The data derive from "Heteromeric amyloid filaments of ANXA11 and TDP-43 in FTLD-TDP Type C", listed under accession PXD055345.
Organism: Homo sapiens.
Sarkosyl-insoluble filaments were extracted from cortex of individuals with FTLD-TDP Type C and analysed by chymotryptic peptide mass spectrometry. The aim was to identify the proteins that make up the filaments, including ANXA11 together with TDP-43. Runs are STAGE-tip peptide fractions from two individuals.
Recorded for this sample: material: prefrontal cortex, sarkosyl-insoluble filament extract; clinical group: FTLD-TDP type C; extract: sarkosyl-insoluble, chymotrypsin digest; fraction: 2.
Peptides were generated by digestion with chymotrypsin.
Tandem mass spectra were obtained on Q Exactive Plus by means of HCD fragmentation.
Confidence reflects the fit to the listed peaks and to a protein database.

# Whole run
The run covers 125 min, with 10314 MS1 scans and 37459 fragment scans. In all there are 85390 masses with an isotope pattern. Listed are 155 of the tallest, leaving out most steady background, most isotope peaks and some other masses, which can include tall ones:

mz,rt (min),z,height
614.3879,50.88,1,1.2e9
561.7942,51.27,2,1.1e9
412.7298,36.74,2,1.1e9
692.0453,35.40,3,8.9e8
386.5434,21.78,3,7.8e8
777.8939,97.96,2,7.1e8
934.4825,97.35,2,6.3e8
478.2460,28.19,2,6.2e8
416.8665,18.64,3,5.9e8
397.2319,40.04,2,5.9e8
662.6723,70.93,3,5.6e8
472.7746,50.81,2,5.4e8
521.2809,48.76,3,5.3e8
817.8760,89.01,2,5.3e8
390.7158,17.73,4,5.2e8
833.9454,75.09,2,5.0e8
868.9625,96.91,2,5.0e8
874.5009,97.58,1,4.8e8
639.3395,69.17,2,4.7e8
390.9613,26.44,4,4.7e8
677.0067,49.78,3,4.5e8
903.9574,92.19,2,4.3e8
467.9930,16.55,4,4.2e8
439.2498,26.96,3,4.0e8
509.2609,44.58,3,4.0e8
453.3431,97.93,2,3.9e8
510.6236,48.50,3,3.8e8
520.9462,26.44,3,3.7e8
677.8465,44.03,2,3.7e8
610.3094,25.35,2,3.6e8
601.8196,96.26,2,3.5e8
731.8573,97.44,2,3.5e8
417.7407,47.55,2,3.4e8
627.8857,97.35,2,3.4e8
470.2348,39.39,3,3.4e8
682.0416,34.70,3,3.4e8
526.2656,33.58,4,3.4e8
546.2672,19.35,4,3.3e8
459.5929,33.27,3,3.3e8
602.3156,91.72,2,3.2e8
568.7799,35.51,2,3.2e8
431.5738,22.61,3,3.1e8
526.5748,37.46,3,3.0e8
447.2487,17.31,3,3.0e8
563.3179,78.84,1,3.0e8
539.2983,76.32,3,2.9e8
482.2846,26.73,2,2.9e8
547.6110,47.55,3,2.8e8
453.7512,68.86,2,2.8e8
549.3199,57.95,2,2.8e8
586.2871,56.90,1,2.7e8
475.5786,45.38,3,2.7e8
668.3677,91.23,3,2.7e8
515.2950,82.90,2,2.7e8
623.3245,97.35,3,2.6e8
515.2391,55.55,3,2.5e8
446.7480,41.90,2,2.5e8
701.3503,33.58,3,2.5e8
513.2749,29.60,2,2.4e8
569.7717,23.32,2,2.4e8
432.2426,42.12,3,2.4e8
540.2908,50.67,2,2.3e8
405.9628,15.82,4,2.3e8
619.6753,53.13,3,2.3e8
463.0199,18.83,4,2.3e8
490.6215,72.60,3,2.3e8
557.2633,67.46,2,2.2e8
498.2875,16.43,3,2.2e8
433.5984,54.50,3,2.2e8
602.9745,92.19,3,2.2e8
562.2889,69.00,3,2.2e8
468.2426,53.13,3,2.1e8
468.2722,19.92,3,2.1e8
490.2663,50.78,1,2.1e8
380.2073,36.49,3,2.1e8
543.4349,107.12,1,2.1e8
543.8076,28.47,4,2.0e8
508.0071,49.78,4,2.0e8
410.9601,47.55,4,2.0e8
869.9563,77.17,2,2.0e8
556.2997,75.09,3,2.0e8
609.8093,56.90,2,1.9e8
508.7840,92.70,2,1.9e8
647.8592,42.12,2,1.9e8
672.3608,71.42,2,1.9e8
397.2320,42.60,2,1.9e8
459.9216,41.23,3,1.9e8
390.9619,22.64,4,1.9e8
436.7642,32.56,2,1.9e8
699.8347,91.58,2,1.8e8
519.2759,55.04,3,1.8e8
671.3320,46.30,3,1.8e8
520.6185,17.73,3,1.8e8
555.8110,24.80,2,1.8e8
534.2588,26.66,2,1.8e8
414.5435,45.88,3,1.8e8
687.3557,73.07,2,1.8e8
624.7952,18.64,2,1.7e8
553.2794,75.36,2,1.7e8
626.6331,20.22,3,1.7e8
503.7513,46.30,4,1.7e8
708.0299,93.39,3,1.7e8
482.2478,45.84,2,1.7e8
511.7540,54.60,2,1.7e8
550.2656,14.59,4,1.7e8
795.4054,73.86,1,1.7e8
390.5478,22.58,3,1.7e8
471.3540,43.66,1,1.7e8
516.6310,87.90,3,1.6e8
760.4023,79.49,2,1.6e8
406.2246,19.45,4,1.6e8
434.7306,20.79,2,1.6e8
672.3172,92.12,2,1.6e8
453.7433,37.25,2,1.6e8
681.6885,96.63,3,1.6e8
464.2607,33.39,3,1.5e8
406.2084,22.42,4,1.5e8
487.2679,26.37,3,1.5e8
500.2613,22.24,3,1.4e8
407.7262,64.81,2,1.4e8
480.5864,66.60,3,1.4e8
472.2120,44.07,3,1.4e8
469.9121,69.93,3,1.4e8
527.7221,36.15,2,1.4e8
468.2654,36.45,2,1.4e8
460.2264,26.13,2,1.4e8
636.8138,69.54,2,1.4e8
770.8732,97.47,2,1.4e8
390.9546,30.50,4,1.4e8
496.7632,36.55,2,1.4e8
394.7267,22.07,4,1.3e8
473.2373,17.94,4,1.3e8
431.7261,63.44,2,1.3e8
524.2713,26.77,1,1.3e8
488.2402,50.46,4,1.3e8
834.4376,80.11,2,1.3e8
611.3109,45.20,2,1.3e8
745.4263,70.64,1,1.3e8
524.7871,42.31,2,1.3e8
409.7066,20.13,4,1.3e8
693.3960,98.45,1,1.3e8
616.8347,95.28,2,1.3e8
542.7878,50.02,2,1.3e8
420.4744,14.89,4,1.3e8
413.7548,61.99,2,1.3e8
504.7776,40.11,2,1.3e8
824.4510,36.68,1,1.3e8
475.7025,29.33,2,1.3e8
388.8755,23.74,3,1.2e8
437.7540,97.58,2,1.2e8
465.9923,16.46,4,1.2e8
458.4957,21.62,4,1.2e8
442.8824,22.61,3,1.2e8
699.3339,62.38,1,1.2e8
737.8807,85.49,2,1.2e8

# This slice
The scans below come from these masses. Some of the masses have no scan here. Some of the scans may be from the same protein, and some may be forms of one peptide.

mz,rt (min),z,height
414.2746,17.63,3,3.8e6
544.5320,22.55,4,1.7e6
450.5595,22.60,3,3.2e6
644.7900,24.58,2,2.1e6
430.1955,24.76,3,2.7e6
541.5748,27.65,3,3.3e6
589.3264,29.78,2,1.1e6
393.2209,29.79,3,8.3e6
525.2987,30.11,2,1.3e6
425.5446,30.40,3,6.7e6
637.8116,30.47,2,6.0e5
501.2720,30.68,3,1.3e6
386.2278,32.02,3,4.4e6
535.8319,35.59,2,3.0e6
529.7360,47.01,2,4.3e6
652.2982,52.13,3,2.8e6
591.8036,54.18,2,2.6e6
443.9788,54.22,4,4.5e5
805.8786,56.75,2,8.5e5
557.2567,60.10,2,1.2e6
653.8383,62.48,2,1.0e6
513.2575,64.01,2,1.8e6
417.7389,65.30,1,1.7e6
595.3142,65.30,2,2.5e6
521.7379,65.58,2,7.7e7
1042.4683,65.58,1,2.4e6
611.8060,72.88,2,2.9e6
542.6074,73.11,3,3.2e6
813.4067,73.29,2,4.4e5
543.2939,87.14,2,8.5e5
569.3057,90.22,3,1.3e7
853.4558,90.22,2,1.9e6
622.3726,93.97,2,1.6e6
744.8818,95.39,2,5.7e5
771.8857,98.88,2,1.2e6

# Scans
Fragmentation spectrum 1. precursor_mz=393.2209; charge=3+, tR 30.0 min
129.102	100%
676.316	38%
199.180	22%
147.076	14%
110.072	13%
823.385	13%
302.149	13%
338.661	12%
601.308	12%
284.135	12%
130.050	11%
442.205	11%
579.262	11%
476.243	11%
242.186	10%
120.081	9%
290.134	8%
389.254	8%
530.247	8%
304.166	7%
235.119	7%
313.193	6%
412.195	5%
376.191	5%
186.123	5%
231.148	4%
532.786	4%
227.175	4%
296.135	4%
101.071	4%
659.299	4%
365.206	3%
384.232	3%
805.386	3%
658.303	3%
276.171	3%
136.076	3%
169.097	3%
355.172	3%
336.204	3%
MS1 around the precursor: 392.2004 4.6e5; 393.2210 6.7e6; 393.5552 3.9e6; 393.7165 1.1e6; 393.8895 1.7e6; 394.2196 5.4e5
Best candidate: ILKFPHSAHQ
Reliability: 99%
Source protein: Large ribosomal subunit protein eL14 (RPL14, P50914)
Fragment ions: 101.071 imm(Q), 110.072 imm(H), 120.081 imm(F), 130.050 y1-NH3+, 147.076 y1+, 199.180 a2+, 227.175 b2+, 235.119 PH internal, 242.186 LK internal, 276.171 KF internal, 284.135 y2+, 290.134 y5++, 296.135 HSA internal, 338.661 y6++, 355.172 y3+, 389.254 LKF internal, 412.195 y7++, 442.205 y4+, 476.243 y8++, 530.247 PHSAH internal, 532.786 y9++, 579.262 y5+, 658.303 y6-H2O+, 676.316 y6+, 823.385 y7+

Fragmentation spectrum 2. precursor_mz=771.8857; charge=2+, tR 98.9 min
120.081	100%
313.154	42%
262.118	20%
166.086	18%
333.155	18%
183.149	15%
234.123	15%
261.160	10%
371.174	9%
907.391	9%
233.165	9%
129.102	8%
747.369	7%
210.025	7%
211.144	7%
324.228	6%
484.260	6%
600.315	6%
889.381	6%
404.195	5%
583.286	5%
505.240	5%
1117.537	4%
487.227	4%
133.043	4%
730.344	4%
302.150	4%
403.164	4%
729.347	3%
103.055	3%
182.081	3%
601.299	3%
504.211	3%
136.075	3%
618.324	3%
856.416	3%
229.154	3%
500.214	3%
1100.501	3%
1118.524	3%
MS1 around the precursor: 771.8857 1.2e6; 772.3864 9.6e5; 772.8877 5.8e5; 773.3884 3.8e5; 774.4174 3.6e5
Best candidate: NFAATLEC[Carbamidomethyl]PIIFF
Reliability: 99%
Source protein: 2-oxoisovalerate dehydrogenase subunit alpha, mitochondrial (BCKDHA, P12694)
Fragment ions: 120.081 imm(F), 133.043 imm(C(cam)), 166.086 y1+, 183.149 PI-CO internal, 211.144 PI internal, 233.165 IF-CO internal, 234.123 a2+, 261.160 IF internal, 262.118 b2+, 313.154 y2+, 324.228 PII internal, 333.155 b3+, 371.174 C[Carbamidomethyl]PI internal, 403.164 LEC[Carbamidomethyl] internal, 404.195 b4+, 484.260 C[Carbamidomethyl]PII internal, 487.227 b5-H2O+, 500.214 LEC[Carbamidomethyl]P internal, 504.211 TLEC[Carbamidomethyl] internal, 505.240 b5+, 600.315 b6-H2O+, 601.299 b6-NH3+, 618.324 b6+, 730.344 b7-NH3+, 747.369 b7+, 889.381 b8-H2O+, 907.391 b8+, 1100.501 b10-NH3+, 1117.537 b10+

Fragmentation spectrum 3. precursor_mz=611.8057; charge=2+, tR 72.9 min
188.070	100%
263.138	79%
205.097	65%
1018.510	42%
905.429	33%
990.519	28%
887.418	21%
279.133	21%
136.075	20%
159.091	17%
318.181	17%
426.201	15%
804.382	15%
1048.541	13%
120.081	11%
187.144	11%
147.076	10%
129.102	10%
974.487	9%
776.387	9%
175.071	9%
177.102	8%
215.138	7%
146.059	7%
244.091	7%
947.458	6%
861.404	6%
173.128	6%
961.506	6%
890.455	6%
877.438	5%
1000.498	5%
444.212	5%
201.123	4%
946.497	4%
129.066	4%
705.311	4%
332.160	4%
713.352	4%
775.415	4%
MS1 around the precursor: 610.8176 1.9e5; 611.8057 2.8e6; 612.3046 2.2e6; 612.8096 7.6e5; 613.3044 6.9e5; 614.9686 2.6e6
Best candidate: SSSADRTVTLW
Reliability: 99%
Source protein: WD repeat-containing protein 47 (WDR47, O94967)
Fragment ions: 147.076 a2+, 159.091 imm(W), 173.128 TV-CO internal, 175.071 b2+, 187.144 TL-CO internal, 201.123 TV internal, 205.097 y1+, 215.138 TL internal, 244.091 b3-H2O+, 318.181 y2+, 444.212 b9-H2O++, 705.311 b7+, 776.387 a8+, 804.382 b8+, 877.438 a9+, 887.418 b9-H2O+, 905.429 b9+, 961.506 y8+, 990.519 a10+, 1000.498 b10-H2O+, 1018.510 b10+, 1048.541 y9+

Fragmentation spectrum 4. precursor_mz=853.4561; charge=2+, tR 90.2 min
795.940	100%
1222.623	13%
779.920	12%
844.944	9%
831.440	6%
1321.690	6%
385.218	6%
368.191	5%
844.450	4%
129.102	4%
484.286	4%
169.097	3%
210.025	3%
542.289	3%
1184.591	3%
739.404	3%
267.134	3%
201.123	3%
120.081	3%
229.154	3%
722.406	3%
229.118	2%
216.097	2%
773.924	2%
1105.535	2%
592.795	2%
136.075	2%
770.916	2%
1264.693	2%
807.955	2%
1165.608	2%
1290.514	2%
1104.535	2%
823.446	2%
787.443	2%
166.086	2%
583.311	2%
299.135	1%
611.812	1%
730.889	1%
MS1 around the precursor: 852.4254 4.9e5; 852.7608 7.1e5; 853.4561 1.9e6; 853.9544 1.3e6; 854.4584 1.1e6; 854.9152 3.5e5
Best candidate: DLRVPSC[Carbamidomethyl]VRVVGTTF
Reliability: 99%
Source protein: WD repeat-containing protein 47 (WDR47, O94967)
Fragment ions: 120.081 imm(F), 166.086 y1+, 201.123 a2+, 229.118 b2+, 267.134 y2+, 368.191 b3-NH3+, 385.218 b3+, 484.286 b4+, 542.289 b9++, 583.311 b10-NH3++, 611.812 y11++, 730.889 y13-NH3++, 739.404 y13++, 770.916 b14++, 795.940 y14++, 844.450 precursor-H2O++, 844.944 precursor-NH3++, 1165.608 b10-NH3+, 1222.623 y11+, 1321.690 y12+

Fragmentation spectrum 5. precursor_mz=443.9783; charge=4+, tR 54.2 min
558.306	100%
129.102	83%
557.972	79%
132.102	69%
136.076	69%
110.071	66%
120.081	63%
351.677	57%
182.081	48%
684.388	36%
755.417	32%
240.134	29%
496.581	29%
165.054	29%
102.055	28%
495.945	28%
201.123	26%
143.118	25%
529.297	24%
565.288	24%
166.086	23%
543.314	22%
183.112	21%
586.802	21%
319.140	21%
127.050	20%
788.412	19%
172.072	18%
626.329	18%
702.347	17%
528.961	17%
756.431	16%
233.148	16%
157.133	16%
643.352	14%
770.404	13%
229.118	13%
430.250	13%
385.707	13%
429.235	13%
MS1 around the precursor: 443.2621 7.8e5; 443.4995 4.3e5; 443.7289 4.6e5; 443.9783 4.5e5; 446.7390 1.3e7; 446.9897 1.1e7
Best candidate: GNISDLGKGRQMPVHY via the M+1 peak
Reliability: 90%
Source protein: 2-oxoisovalerate dehydrogenase subunit alpha, mitochondrial (BCKDHA, P12694)
Fragment ions: 110.071 imm(H), 136.076 imm(Y), 172.072 b2+, 182.081 y1+, 319.140 y2+, 429.235 y11+++, 496.581 y13+++, 586.802 y10++

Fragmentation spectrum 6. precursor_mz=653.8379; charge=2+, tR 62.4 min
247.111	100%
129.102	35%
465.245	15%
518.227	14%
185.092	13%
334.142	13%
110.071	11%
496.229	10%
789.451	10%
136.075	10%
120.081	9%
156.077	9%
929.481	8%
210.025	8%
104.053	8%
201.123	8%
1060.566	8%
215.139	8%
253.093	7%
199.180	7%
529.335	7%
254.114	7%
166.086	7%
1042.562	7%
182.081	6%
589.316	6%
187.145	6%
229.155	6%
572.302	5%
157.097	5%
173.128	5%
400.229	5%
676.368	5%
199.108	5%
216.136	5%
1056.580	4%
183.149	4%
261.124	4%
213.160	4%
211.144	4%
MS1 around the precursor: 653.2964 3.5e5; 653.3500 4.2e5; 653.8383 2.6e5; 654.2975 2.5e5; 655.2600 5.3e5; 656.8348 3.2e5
Best candidate: ISKLSPYPSSPM
Reliability: 90%
Source protein: WD repeat-containing protein 47 (WDR47, O94967)
Fragment ions: 104.053 imm(M), 136.075 imm(Y), 157.097 SP-CO internal, 173.128 a2+, 185.092 SP internal, 201.123 b2+, 247.111 y2+, 261.124 PY internal, 334.142 y3+, 518.227 y5+, 529.335 b5+, 789.451 b7+, 1042.562 b10-H2O+, 1060.566 b10+

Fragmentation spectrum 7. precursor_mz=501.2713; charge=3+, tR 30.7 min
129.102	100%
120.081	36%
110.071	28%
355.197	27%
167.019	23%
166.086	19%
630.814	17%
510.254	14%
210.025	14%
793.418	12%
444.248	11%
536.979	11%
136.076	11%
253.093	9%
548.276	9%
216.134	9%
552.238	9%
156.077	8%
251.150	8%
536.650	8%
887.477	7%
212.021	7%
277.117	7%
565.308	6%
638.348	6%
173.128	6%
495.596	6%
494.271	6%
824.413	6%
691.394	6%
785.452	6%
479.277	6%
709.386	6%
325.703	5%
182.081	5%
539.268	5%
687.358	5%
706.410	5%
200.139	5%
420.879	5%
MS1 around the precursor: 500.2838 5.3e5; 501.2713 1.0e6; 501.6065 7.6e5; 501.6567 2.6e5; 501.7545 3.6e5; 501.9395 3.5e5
Best candidate: KLHDALDAKSKEF
Reliability: 99%
Source protein: Fumarate hydratase, mitochondrial (FH, P07954)
Fragment ions: 110.071 imm(H), 120.081 imm(F), 166.086 y1+, 200.139 AK internal, 216.134 KS internal, 251.150 LH internal, 253.093 HD internal, 277.117 y2-H2O+, 355.197 y6++, 420.879 y11+++, 494.271 b4+, 495.596 precursor-NH3+++, 510.254 y4+, 548.276 b5-NH3+, 565.308 b5+, 630.814 y11++, 638.348 y5+, 687.358 y12++, 709.386 y6+, 793.418 b7+, 824.413 y7+

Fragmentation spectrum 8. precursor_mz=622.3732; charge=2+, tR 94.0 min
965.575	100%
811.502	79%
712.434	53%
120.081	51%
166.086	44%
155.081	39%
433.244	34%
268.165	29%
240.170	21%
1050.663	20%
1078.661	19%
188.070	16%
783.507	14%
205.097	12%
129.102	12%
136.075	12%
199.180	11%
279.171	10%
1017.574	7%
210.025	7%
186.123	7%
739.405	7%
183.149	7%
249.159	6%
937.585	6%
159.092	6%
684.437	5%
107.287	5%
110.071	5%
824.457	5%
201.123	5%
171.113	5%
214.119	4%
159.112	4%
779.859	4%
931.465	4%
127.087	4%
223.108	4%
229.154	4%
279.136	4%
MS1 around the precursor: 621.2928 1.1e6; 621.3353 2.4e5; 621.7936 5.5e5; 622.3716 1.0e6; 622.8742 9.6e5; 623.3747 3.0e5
Best candidate: IIIRSEVPGIF
Reliability: 99%
Source protein: Methylglutaconyl-CoA hydratase, mitochondrial (AUH, Q13825)
Fragment ions: 120.081 imm(F), 127.087 PG-CO internal, 155.081 PG internal, 166.086 y1+, 171.113 GI internal, 199.180 a2+, 268.165 PGI internal, 279.171 y2+, 433.244 y4+, 684.437 a6+, 712.434 b6+, 783.507 a7+, 811.502 b7+, 937.585 a9+, 965.575 b9+, 1017.574 y9+, 1050.663 a10+, 1078.661 b10+

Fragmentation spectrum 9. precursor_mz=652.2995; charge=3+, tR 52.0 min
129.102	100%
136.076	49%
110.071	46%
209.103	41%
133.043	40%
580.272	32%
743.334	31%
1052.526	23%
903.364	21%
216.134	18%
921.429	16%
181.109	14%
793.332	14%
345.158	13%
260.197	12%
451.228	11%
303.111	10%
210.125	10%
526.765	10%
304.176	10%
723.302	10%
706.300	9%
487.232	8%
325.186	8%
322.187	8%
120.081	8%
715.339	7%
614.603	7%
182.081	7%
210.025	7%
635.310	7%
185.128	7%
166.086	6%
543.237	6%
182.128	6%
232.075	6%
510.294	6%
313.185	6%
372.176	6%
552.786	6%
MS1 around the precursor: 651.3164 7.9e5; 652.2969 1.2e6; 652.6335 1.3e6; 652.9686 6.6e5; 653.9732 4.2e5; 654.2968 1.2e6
Best candidate: HALEEYC[Carbamidomethyl]PSKDDYSKL
Reliability: 99%
Source protein: WD repeat-containing protein 47 (WDR47, O94967)
Fragment ions: 110.071 imm(H), 133.043 imm(C(cam)), 136.076 imm(Y), 181.109 a2+, 185.128 AL internal, 209.103 b2+, 216.134 SK internal, 260.197 y2+, 304.176 b3-H2O+, 313.185 PSK internal, 322.187 b3+, 372.176 LEE internal, 451.228 b4+, 510.294 y4+, 526.765 y9++, 543.237 PSKDD internal, 580.272 b5+, 706.300 PSKDDY internal, 715.339 a6+, 723.302 b12++, 743.334 b6+, 903.364 b7+, 1052.526 y9+

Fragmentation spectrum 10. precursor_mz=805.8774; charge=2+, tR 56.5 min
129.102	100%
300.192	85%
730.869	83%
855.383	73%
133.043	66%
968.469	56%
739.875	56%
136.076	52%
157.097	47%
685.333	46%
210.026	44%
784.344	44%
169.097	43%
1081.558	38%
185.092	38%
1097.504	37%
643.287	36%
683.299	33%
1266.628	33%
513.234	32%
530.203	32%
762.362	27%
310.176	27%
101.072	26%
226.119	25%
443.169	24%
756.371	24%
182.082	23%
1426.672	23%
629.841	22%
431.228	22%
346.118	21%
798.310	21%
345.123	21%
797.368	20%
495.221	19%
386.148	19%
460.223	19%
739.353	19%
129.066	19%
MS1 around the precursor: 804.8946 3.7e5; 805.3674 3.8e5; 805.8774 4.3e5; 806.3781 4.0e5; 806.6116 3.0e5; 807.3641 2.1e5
Best candidate: SPC[Carbamidomethyl]GQLLATGSNDKY
Reliability: 99%
Source protein: WD repeat-containing protein 47 (WDR47, O94967)
Fragment ions: 101.072 imm(Q), 133.043 imm(C(cam)), 136.076 imm(Y), 157.097 a2+, 182.082 y1+, 185.092 b2+, 310.176 y2+, 345.123 b3+, 346.118 C[Carbamidomethyl]GQ internal, 443.169 PC[Carbamidomethyl]GQ internal, 530.203 b5+, 643.287 b6+, 683.299 y6+, 756.371 b7+, 762.362 y14++, 784.344 y7+, 797.368 precursor-NH3++, 855.383 y8+, 968.469 y9+, 1081.558 y10+, 1266.628 y12+, 1426.672 y13+

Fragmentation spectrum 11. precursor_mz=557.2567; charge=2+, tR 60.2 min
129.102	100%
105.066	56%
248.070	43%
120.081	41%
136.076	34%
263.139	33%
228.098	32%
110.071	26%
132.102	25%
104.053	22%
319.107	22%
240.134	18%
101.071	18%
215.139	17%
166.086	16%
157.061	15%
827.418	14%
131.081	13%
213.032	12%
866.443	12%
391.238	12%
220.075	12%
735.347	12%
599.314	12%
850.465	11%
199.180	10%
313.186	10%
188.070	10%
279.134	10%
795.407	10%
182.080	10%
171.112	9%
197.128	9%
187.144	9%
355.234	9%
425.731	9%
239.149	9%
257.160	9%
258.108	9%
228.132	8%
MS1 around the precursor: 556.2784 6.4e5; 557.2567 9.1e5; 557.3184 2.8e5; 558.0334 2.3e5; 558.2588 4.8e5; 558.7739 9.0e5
Best candidate: SC[Carbamidomethyl]AFEQKML
Reliability: 99%
Source protein: WD repeat-containing protein 47 (WDR47, O94967)
Fragment ions: 101.071 imm(Q), 104.053 imm(M), 120.081 imm(F), 132.102 y1+, 220.075 a2+, 248.070 b2+, 263.139 y2+, 319.107 b3+, 391.238 y3+, 795.407 y6+, 866.443 y7+

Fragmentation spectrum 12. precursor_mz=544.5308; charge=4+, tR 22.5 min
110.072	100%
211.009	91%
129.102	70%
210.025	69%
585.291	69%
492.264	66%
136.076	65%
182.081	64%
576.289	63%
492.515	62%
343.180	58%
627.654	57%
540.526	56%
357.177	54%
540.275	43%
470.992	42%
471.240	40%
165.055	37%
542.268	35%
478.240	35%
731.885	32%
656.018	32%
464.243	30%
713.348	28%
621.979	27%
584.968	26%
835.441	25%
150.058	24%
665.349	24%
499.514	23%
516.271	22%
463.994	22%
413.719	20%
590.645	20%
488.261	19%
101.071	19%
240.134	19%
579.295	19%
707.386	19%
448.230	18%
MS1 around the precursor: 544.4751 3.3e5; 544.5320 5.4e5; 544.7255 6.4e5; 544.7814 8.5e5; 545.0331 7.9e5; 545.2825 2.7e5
Best candidate: RYQQHLEQKEQQRQIY
Reliability: 99%
Source protein: WD repeat-containing protein 47 (WDR47, O94967)
Fragment ions: 101.071 imm(Q), 110.072 imm(H), 136.076 imm(Y), 182.081 y1+, 357.177 b5++, 413.719 b6++, 448.230 b3+, 478.240 b7++, 488.261 y11+++, 540.275 precursor-NH3++++, 540.526 precursor-NH3++++ 13C, 542.268 b8++, 576.289 b4+, 584.968 b13+++, 627.654 b14+++, 665.349 b15+++, 707.386 y5+, 713.348 b5+, 731.885 y11++, 835.441 y6+

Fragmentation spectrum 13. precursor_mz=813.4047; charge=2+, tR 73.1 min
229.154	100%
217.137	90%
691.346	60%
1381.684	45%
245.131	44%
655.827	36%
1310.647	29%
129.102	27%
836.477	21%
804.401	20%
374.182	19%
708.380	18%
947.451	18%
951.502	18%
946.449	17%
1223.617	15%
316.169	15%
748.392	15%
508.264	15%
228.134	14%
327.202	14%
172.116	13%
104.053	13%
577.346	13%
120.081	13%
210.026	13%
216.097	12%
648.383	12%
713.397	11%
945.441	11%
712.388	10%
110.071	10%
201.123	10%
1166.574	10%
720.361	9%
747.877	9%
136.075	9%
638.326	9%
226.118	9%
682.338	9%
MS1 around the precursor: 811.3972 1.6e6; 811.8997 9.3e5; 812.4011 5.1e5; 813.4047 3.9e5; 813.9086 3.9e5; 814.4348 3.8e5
Best candidate: MIASGSQDKTVRFW
Reliability: 99%
Source protein: WD repeat-containing protein 47 (WDR47, O94967)
Fragment ions: 104.053 imm(M), 120.081 imm(F), 201.123 TV internal, 216.097 SQ internal, 217.137 a2+, 245.131 b2+, 316.169 b3+, 508.264 y3+, 655.827 y11++, 682.338 y12-H2O++, 691.346 y12++, 708.380 y5+, 804.401 precursor-H2O++, 836.477 y6+, 951.502 y7+, 1223.617 y10+, 1310.647 y11+, 1381.684 y12+

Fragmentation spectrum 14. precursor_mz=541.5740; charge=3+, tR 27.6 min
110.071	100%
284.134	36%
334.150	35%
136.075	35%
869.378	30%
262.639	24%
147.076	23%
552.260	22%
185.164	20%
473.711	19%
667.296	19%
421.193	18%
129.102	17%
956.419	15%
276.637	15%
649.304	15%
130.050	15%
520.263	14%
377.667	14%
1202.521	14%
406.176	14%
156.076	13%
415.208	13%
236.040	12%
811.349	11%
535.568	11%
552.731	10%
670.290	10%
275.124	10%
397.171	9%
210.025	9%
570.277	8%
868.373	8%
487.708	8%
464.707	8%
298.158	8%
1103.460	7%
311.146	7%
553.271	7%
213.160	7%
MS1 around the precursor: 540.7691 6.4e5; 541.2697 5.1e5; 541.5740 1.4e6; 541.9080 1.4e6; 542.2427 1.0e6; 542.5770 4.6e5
Best candidate: not identified

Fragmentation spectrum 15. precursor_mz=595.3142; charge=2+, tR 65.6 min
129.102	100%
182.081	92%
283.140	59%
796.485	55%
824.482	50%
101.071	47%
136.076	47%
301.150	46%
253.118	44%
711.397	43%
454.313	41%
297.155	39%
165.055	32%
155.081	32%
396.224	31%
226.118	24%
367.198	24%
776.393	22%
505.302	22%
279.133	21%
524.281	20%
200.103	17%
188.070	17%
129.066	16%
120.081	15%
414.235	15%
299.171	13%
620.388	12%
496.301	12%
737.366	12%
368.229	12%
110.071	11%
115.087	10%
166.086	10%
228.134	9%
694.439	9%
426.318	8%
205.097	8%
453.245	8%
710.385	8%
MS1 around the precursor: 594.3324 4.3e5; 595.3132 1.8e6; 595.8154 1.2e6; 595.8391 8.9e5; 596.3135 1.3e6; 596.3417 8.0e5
Best candidate: ATQIPQAVGAAY
Reliability: 90%
Source protein: 2-oxoisovalerate dehydrogenase subunit alpha, mitochondrial (BCKDHA, P12694)
Fragment ions: 101.071 imm(Q), 136.076 imm(Y), 155.081 b2-H2O+, 182.081 y1+, 200.103 GAA internal, 228.134 AVG internal, 253.118 y2+, 283.140 b3-H2O+, 297.155 PQA internal, 299.171 QAV internal, 301.150 b3+, 396.224 b4-H2O+, 414.235 b4+, 453.245 PQAVG internal, 524.281 PQAVGA internal, 710.385 b7+, 776.393 y8+

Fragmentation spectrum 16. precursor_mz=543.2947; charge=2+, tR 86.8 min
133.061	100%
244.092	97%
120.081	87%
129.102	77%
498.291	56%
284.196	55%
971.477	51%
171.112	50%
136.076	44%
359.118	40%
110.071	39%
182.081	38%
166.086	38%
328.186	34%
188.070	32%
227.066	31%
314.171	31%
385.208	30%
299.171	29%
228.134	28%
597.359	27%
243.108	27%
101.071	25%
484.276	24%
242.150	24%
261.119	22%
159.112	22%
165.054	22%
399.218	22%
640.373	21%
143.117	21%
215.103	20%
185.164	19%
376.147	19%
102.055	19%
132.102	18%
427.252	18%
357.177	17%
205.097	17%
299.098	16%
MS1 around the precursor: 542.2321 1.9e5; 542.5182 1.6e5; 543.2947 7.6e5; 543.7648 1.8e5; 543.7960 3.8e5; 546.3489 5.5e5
Best candidate: VAIVDVIDQN
Reliability: 99%
Source protein: Large ribosomal subunit protein eL14 (RPL14, P50914)
Fragment ions: 101.071 imm(Q), 133.061 y1+, 143.117 a2+, 171.112 b2+, 243.108 y2-H2O+, 244.092 y2-NH3+, 261.119 y2+, 284.196 b3+, 314.171 VDV internal, 328.186 IVD internal, 357.177 IDQ internal, 359.118 y3-NH3+, 376.147 y3+, 427.252 IVDV internal, 498.291 b5+, 597.359 b6+

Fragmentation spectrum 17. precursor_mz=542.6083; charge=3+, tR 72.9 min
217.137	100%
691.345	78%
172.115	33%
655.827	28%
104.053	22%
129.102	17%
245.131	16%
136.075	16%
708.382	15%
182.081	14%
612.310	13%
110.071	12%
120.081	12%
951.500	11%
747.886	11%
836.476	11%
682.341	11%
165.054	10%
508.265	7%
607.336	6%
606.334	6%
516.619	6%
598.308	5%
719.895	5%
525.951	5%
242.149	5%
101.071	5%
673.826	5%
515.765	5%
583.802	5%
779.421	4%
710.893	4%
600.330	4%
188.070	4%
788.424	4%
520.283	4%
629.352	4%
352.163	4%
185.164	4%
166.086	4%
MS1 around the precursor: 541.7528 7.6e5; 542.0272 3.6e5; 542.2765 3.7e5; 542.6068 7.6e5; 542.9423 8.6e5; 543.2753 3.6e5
Same neutral mass as scan 13, at another charge and at about the same time. Shared peaks include scan 13's b2+, y3+, y5+, y6+, y7+, y11++ and y12++.
Best candidate: MIASGSQDKTVRFW
Reliability: 99%
Source protein: WD repeat-containing protein 47 (WDR47, O94967)
Fragment ions: 101.071 imm(Q), 104.053 imm(M), 120.081 imm(F), 217.137 a2+, 245.131 b2+, 352.163 y2+, 508.265 y3+, 583.802 y9++, 607.336 y4+, 612.310 y10++, 655.827 y11++, 682.341 y12-H2O++, 691.345 y12++, 708.382 y5+, 747.886 y13++, 836.476 y6+, 951.500 y7+

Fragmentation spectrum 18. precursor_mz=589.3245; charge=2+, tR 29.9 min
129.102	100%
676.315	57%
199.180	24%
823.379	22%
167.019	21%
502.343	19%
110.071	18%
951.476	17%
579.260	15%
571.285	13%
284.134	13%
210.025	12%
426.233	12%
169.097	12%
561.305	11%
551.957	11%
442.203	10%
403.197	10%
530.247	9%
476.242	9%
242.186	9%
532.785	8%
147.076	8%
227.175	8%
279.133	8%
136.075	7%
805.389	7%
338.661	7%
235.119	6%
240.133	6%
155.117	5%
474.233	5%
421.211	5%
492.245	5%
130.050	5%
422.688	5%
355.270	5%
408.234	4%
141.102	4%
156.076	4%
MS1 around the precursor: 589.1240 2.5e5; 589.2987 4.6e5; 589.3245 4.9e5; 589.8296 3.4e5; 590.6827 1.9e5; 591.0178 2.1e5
Same neutral mass as scan 1, at another charge and at about the same time. Recurring here: scan 1's y2+, y4+, y5+, y6+, y6++, y7+, y8++ and y9++.
Best candidate: ILKFPHSAHQ
Reliability: 99%
Source protein: Large ribosomal subunit protein eL14 (RPL14, P50914)
Fragment ions: 110.071 imm(H), 130.050 y1-NH3+, 147.076 y1+, 199.180 a2+, 227.175 b2+, 235.119 PH internal, 242.186 LK internal, 284.134 y2+, 338.661 y6++, 355.270 b3+, 442.203 y4+, 476.242 y8++, 502.343 b4+, 530.247 PHSAH internal, 532.785 y9++, 579.260 y5+, 676.315 y6+, 823.379 y7+, 951.476 y8+

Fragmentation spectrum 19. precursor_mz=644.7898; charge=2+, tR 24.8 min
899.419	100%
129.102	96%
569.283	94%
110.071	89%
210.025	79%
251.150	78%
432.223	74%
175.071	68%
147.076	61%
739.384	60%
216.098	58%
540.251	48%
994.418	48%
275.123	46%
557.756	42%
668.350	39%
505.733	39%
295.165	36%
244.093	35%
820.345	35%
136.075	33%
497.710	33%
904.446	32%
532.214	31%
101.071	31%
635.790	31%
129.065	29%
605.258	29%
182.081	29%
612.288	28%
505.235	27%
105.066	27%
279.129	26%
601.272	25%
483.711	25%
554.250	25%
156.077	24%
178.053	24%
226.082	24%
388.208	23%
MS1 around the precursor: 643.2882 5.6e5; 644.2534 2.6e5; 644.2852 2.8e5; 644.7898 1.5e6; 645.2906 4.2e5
Best candidate: SSSQC[Carbamidomethyl]AVHHLY
Reliability: 99%
Source protein: BCAS3 microtubule associated cell migration factor (BCAS3, Q9H6U6)
Fragment ions: 101.071 imm(Q), 110.071 imm(H), 136.075 imm(Y), 147.076 a2+, 175.071 b2+, 182.081 y1+, 216.098 SQ internal, 244.093 b3-H2O+, 251.150 HL internal, 275.123 HH internal, 295.165 y2+, 388.208 HHL internal, 432.223 y3+, 497.710 b9++, 505.733 y8-NH3++, 554.250 b10++, 557.756 y9++, 569.283 y4+, 601.272 y10++, 635.790 precursor-H2O++, 668.350 y5+, 739.384 y6+, 899.419 y7+, 994.418 b9+

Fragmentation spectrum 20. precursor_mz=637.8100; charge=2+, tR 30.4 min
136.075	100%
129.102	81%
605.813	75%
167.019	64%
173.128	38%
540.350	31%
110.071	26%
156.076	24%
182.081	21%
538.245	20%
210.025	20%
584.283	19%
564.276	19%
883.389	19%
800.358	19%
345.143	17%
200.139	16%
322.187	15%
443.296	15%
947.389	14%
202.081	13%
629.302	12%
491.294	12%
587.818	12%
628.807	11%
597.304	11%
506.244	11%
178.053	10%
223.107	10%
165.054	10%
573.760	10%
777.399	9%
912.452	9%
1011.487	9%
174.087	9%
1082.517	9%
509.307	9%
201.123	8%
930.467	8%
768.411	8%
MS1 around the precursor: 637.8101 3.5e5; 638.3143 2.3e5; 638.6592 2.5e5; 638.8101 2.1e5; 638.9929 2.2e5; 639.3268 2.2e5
Best candidate: KAKM[Oxidation]TDFDRF
Reliability: 99%
Source protein: Large ribosomal subunit protein eL14 (RPL14, P50914)
Fragment ions: 200.139 b2+, 322.187 y2+, 506.244 y8-CH4SO++, 538.245 y8++, 573.760 y9++, 584.283 y4+, 605.813 precursor-CH4SO++, 628.807 precursor-H2O++, 629.302 precursor-NH3++, 800.358 y6+, 883.389 y7-CH4SO+, 947.389 y7+, 1011.487 y8-CH4SO+, 1082.517 y9-CH4SO+

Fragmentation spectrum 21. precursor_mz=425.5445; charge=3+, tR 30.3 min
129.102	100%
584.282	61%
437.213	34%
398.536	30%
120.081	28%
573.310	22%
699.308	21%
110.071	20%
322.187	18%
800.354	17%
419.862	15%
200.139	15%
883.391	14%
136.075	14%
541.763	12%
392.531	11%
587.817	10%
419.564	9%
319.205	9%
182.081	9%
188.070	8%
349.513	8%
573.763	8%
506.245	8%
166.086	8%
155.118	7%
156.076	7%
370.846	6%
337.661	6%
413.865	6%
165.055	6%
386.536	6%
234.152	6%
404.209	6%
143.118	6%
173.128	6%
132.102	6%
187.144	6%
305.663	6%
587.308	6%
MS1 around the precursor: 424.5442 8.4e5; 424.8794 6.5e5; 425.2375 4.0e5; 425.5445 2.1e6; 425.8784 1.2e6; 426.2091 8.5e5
Same neutral mass as scan 20, at another charge and at about the same time. Shared peaks include scan 20's b2+, y2+, y4+, y6+ and y9++.
Best candidate: KAKM[Oxidation]TDFDRF
Reliability: 99%
Source protein: Large ribosomal subunit protein eL14 (RPL14, P50914)
Fragment ions: 120.081 imm(F), 166.086 y1+, 200.139 b2+, 322.187 y2+, 337.661 b6-NH3++, 404.209 precursor-CH4SO+++, 437.213 y3+, 541.763 y9-CH4SO++, 573.763 y9++, 584.282 y4+, 699.308 y5+, 800.354 y6+, 883.391 y7-CH4SO+

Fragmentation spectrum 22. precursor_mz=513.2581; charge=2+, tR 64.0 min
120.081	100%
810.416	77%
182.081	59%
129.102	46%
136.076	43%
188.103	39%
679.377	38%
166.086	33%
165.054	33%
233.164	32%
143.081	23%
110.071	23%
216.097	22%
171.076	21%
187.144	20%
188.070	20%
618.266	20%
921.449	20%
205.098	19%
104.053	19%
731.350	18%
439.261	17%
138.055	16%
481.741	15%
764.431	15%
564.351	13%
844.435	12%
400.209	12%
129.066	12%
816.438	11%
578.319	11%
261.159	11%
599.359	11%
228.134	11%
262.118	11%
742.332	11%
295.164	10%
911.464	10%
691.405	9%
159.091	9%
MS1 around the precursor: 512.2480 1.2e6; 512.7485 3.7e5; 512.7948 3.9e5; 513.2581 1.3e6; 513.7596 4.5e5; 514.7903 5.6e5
Best candidate: NTMDRILY
Reliability: 99%
Source protein: 2-oxoisovalerate dehydrogenase subunit alpha, mitochondrial (BCKDHA, P12694)
Fragment ions: 104.053 imm(M), 136.076 imm(Y), 182.081 y1+, 188.103 a2+, 216.097 b2+, 295.164 y2+, 564.351 y4+, 618.266 b5+, 679.377 y5+, 731.350 b6+, 810.416 y6+, 816.438 a7+, 844.435 b7+, 911.464 y7+

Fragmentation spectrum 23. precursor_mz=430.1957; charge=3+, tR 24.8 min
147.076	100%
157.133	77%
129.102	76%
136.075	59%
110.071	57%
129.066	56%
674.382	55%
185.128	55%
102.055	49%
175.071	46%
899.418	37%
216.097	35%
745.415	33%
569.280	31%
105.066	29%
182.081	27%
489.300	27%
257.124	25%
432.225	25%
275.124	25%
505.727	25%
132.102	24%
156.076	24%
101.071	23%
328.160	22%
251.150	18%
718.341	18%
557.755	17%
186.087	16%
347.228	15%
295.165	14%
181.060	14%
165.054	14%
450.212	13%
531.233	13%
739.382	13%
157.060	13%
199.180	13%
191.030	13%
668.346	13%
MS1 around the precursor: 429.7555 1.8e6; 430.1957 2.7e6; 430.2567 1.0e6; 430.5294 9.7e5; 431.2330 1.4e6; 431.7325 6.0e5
Same neutral mass as scan 19, in a different charge state and at about the same time. Shared peaks include scan 19's y1+, y2+, y3+, y4+, y5+, y6+, y7+ and y9++.
Best candidate: SSSQC[Carbamidomethyl]AVHHLY
Reliability: 99%
Source protein: BCAS3 microtubule associated cell migration factor (BCAS3, Q9H6U6)
Fragment ions: 101.071 imm(Q), 110.071 imm(H), 136.075 imm(Y), 147.076 a2+, 157.060 b2-H2O+, 175.071 b2+, 182.081 y1+, 295.165 y2+, 432.225 y3+, 450.212 y7++, 505.727 y8-NH3++, 557.755 y9++, 569.280 y4+, 668.346 y5+, 739.382 y6+, 899.418 y7+

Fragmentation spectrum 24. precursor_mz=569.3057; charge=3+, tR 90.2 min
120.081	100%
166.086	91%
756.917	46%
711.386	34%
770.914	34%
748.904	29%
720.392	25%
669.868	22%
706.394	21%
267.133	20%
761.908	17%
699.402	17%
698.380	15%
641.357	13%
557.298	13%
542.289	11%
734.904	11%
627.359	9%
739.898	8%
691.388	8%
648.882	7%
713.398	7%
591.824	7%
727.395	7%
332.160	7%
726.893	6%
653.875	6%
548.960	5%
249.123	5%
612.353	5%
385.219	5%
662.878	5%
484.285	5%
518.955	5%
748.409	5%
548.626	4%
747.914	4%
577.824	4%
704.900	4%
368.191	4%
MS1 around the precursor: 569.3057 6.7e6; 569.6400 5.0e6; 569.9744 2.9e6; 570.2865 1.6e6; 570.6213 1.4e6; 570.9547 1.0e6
Same neutral mass as scan 4, in a different charge state and at about the same time. The peaks in common include that scan's b3+, b4+, b9++, b14++, y1+ and y2+.
Best candidate: DLRVPSC[Carbamidomethyl]VRVVGTTF
Reliability: 99%
Source protein: WD repeat-containing protein 47 (WDR47, O94967)
Fragment ions: 120.081 imm(F), 166.086 y1+, 249.123 y2-H2O+, 267.133 y2+, 368.191 b3-NH3+, 385.219 b3+, 484.285 b4+, 542.289 b9++, 591.824 b10++, 641.357 b11++, 669.868 b12++, 711.386 b13-H2O++, 720.392 b13++, 761.908 b14-H2O++, 770.914 b14++

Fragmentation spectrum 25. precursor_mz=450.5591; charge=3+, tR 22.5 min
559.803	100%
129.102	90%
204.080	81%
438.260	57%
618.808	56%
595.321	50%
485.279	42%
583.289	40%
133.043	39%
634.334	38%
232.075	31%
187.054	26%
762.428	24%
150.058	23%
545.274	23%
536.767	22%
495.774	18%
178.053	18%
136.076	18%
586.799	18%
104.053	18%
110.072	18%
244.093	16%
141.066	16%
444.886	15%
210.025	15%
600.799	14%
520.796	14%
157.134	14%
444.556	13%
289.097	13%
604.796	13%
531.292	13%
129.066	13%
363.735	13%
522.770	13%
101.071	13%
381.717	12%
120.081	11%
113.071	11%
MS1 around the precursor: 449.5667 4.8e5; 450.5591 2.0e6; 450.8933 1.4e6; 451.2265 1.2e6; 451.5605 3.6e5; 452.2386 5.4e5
Best candidate: C[Carbamidomethyl]AGADLKERAKM
Reliability: 99%
Source protein: Methylglutaconyl-CoA hydratase, mitochondrial (AUH, Q13825)
Fragment ions: 101.071 AG-CO internal, 104.053 imm(M), 129.066 AG internal, 133.043 a1+, 150.058 y1+, 204.080 a2+, 232.075 b2+, 244.093 GAD internal, 289.097 b3+, 381.717 y6++, 438.260 y7++, 444.556 precursor-H2O+++, 444.886 precursor-NH3+++, 495.774 y8++, 531.292 y9++, 536.767 b10++, 559.803 y10++, 595.321 y11++, 634.334 y5+, 762.428 y6+

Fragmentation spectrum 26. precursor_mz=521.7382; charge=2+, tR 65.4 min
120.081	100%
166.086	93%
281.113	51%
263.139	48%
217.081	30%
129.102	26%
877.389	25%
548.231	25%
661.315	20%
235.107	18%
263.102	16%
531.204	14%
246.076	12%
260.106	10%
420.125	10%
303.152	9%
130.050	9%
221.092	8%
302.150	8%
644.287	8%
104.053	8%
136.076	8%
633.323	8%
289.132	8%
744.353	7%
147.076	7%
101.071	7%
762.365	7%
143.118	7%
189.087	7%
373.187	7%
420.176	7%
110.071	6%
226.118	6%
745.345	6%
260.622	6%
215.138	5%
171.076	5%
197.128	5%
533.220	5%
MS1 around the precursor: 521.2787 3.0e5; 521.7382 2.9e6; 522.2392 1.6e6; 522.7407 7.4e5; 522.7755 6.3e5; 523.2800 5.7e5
Best candidate: KC[Carbamidomethyl]MQLTDF
Reliability: 99%
Source protein: Large ribosomal subunit protein eL14 (RPL14, P50914)
Fragment ions: 101.071 imm(Q), 104.053 imm(M), 120.081 imm(F), 166.086 y1+, 189.087 TD-CO internal, 197.128 LT-H2O internal, 215.138 LT internal, 217.081 TD internal, 260.106 MQ internal, 263.102 y2-H2O+, 281.113 y2+, 289.132 b2+, 373.187 MQL internal, 420.176 b3+, 531.204 b4-NH3+, 533.220 C[Carbamidomethyl]MQL internal, 548.231 b4+, 633.323 a5+, 644.287 b5-NH3+, 661.315 b5+, 744.353 b6-H2O+, 762.365 b6+, 877.389 b7+

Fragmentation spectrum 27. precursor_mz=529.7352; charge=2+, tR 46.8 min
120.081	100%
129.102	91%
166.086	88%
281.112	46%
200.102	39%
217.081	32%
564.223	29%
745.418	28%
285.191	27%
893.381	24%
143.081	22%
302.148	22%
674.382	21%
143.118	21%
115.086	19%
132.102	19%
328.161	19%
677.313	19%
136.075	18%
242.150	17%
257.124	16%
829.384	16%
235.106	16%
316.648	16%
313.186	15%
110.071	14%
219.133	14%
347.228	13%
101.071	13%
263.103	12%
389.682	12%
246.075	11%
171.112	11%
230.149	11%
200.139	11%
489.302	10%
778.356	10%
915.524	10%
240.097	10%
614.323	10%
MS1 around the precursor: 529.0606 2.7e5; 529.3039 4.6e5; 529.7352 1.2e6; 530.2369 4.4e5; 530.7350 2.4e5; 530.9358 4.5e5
Against scan 26, this peptide measures about 15.99 Da heavier. Recurring here: scan 26's y1+ and y2+. Moved by the same mass: that scan's b4+ to 564.223, b5+ to 677.313, b6+ to 778.356, b7+ to 893.381.
Best candidate: KC[Carbamidomethyl]M[Oxidation]QLTDF
Reliability: 99%
Source protein: Large ribosomal subunit protein eL14 (RPL14, P50914)
Fragment ions: 101.071 imm(Q), 120.081 imm(F), 166.086 y1+, 263.103 y2-H2O+, 281.112 y2+, 389.682 b6++, 564.223 b4+, 677.313 b5+, 778.356 b6+, 829.384 b7-CH4SO+, 893.381 b7+

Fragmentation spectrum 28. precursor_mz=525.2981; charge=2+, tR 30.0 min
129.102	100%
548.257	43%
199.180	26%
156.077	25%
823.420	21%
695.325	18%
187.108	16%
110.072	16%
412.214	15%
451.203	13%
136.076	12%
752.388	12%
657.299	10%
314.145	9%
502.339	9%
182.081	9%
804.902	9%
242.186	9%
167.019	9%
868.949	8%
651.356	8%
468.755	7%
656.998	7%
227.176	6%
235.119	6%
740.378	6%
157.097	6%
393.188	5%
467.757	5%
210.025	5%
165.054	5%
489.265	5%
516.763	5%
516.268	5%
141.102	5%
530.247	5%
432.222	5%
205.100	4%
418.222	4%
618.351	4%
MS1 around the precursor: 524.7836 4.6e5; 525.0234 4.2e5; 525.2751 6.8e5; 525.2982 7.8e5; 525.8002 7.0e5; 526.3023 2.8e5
Against scan 18, this peptide measures about 128.05 Da lighter. Recurring here: scan 18's b2+ and b4+. Moved by the same mass: that scan's y2+ to 156.077 (y1+ here), y4+ to 314.145 (y3+ here), y5+ to 451.203 (y4+ here), y6+ to 548.257 (y5+ here), y7+ to 695.325 (y6+ here).
Best candidate: ILKFPHSAH
Reliability: 99%
Source protein: Large ribosomal subunit protein eL14 (RPL14, P50914)
Fragment ions: 110.072 imm(H), 156.077 y1+, 199.180 a2+, 227.176 b2+, 235.119 PH internal, 242.186 LK internal, 314.145 y3+, 393.188 PHSA internal, 412.214 y7++, 451.203 y4+, 468.755 y8++, 502.339 b4+, 530.247 y5-H2O+, 548.257 y5+, 695.325 y6+, 823.420 y7+

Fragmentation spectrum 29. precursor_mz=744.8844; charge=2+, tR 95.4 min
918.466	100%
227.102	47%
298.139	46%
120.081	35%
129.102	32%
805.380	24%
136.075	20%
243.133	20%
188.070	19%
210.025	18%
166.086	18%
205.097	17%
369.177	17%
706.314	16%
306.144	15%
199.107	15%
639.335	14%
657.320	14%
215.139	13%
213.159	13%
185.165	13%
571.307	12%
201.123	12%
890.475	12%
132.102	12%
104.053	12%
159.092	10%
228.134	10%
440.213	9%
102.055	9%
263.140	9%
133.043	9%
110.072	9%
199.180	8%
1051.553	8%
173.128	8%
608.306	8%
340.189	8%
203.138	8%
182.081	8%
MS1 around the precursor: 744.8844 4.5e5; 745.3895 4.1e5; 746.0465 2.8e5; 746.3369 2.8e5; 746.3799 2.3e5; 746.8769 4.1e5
Best candidate: RESFADVLPEAAAL
Reliability: 90%
Source protein: Regulation of nuclear pre-mRNA domain-containing protein 2 (RPRD2, Q5VT52)
Fragment ions: 102.055 imm(E), 120.081 imm(F), 132.102 y1+, 203.138 y2+, 298.139 PEA internal, 306.144 SFA internal, 340.189 LPE internal, 369.177 PEAA internal, 440.213 PEAAA internal, 571.307 y6+, 608.306 b11++, 706.314 b6+, 805.380 b7+, 890.475 a8+, 918.466 b8+

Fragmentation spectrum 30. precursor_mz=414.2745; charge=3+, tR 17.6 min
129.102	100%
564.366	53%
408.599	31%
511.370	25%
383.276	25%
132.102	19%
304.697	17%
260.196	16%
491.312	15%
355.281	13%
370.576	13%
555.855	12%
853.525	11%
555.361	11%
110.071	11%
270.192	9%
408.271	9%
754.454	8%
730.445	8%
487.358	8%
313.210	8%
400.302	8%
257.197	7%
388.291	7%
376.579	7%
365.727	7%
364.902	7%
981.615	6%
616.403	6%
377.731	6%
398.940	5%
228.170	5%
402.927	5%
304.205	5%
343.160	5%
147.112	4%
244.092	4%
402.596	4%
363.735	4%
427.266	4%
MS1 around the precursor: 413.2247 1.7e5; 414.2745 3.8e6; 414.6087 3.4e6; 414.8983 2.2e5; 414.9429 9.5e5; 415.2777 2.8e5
Best candidate: RIIKNEVKKL
Reliability: 99%
Source protein: Large ribosomal subunit protein eL14 (RPL14, P50914)
Fragment ions: 132.102 y1+, 228.170 VK internal, 244.092 NE internal, 257.197 KK internal, 260.196 y2+, 270.192 b2+, 304.205 b5-H2O++, 304.697 b5-NH3++, 313.210 b5++, 343.160 NEV internal, 355.281 a3+, 365.727 y6++, 377.731 b6++, 383.276 b3+, 388.291 y3+, 408.271 precursor-H2O+++, 408.599 precursor-NH3+++, 427.266 b7++, 487.358 y4+, 491.312 b8++, 511.370 b4+, 555.361 b9++, 616.403 y5+, 730.445 y6+, 754.454 b6+, 853.525 b7+, 981.615 b8+

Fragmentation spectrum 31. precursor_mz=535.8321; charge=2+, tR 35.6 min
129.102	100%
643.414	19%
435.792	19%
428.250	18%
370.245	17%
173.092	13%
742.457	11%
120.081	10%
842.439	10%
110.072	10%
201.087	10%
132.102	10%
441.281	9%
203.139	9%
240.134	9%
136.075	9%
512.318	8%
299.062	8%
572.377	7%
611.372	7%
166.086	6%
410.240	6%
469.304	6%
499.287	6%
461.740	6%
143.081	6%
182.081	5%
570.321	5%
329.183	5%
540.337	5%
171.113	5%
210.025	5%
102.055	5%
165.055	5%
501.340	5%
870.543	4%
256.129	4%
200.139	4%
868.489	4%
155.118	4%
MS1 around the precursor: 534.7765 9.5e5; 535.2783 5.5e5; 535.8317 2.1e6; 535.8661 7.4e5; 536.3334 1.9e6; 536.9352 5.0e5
Best candidate: AEKVAAKVAAL
Reliability: 99%
Source protein: Fumarate hydratase, mitochondrial (FH, P07954)
Fragment ions: 102.055 imm(E), 132.102 y1+, 173.092 a2+, 201.087 b2+, 203.139 y2+, 329.183 b3+, 370.245 KVAA internal, 410.240 b4-H2O+, 428.250 b4+, 435.792 y9++, 499.287 b5+, 501.340 y5+, 570.321 b6+, 572.377 y6+, 643.414 y7+

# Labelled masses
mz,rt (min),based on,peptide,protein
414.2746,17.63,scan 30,RIIKNEVKKL,RPL14
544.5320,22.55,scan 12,RYQQHLEQKEQQRQIY,WDR47
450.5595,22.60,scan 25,C[Carbamidomethyl]AGADLKERAKM,AUH
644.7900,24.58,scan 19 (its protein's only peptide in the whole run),SSSQC[Carbamidomethyl]AVHHLY,BCAS3 (rests on one peptide)
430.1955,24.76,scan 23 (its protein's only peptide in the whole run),SSSQC[Carbamidomethyl]AVHHLY,BCAS3 (rests on one peptide)
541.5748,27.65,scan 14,unassigned,-
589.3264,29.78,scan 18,ILKFPHSAHQ,RPL14
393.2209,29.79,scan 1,ILKFPHSAHQ,RPL14
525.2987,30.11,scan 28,ILKFPHSAH,RPL14
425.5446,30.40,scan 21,KAKM[Oxidation]TDFDRF,RPL14
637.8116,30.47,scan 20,KAKM[Oxidation]TDFDRF,RPL14
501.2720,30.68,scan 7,KLHDALDAKSKEF,FH
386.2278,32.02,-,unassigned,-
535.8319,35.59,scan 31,AEKVAAKVAAL,FH
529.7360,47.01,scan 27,KC[Carbamidomethyl]M[Oxidation]QLTDF,RPL14
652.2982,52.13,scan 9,HALEEYC[Carbamidomethyl]PSKDDYSKL,WDR47
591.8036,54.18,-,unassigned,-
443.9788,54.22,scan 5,GNISDLGKGRQMPVHY via the M+1 peak,BCKDHA
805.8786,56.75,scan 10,SPC[Carbamidomethyl]GQLLATGSNDKY,WDR47
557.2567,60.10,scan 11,SC[Carbamidomethyl]AFEQKML,WDR47
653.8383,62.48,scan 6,ISKLSPYPSSPM,WDR47
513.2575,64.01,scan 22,NTMDRILY,BCKDHA
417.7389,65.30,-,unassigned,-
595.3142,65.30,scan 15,ATQIPQAVGAAY,BCKDHA
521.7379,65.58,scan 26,KC[Carbamidomethyl]MQLTDF,RPL14
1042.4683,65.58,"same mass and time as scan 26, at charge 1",KC[Carbamidomethyl]MQLTDF,RPL14
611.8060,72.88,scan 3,SSSADRTVTLW,WDR47
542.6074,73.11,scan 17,MIASGSQDKTVRFW,WDR47
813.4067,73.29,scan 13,MIASGSQDKTVRFW,WDR47
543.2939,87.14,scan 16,VAIVDVIDQN,RPL14
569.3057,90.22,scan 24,DLRVPSC[Carbamidomethyl]VRVVGTTF,WDR47
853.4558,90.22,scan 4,DLRVPSC[Carbamidomethyl]VRVVGTTF,WDR47
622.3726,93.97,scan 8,IIIRSEVPGIF,AUH
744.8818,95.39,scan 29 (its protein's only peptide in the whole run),RESFADVLPEAAAL,RPRD2 (rests on one peptide)
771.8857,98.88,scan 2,NFAATLEC[Carbamidomethyl]PIIFF,BCKDHA

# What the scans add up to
- Scans 1, 16, 18, 20, 21, 26, 27, 28 and 30: 6 peptides of Large ribosomal subunit protein eL14 (RPL14, P50914). These scans cover residues 25-34, 53-70, 101-110 and 121-130 of its 215 residues.
- Scans 2, 5, 15 and 22: 4 peptides of 2-oxoisovalerate dehydrogenase subunit alpha, mitochondrial (BCKDHA, P12694). These scans cover residues 113-120, 180-195, 210-221 and 251-263 of its 445 residues.
- Scans 3, 4, 6, 9, 10, 11, 12, 13, 17 and 24: 8 peptides of WD repeat-containing protein 47 (WDR47, O94967). These scans cover residues 122-137, 257-265, 288-299, 435-450, 670-684, 768-796 and 905-915 of its 919 residues.
- Scans 7 and 31: 2 peptides of Fumarate hydratase, mitochondrial (FH, P07954). These scans cover residues 213-225 and 290-300 of its 510 residues.
- Scans 8 and 25: 2 peptides of Methylglutaconyl-CoA hydratase, mitochondrial (AUH, Q13825). These scans cover residues 127-149 of its 339 residues.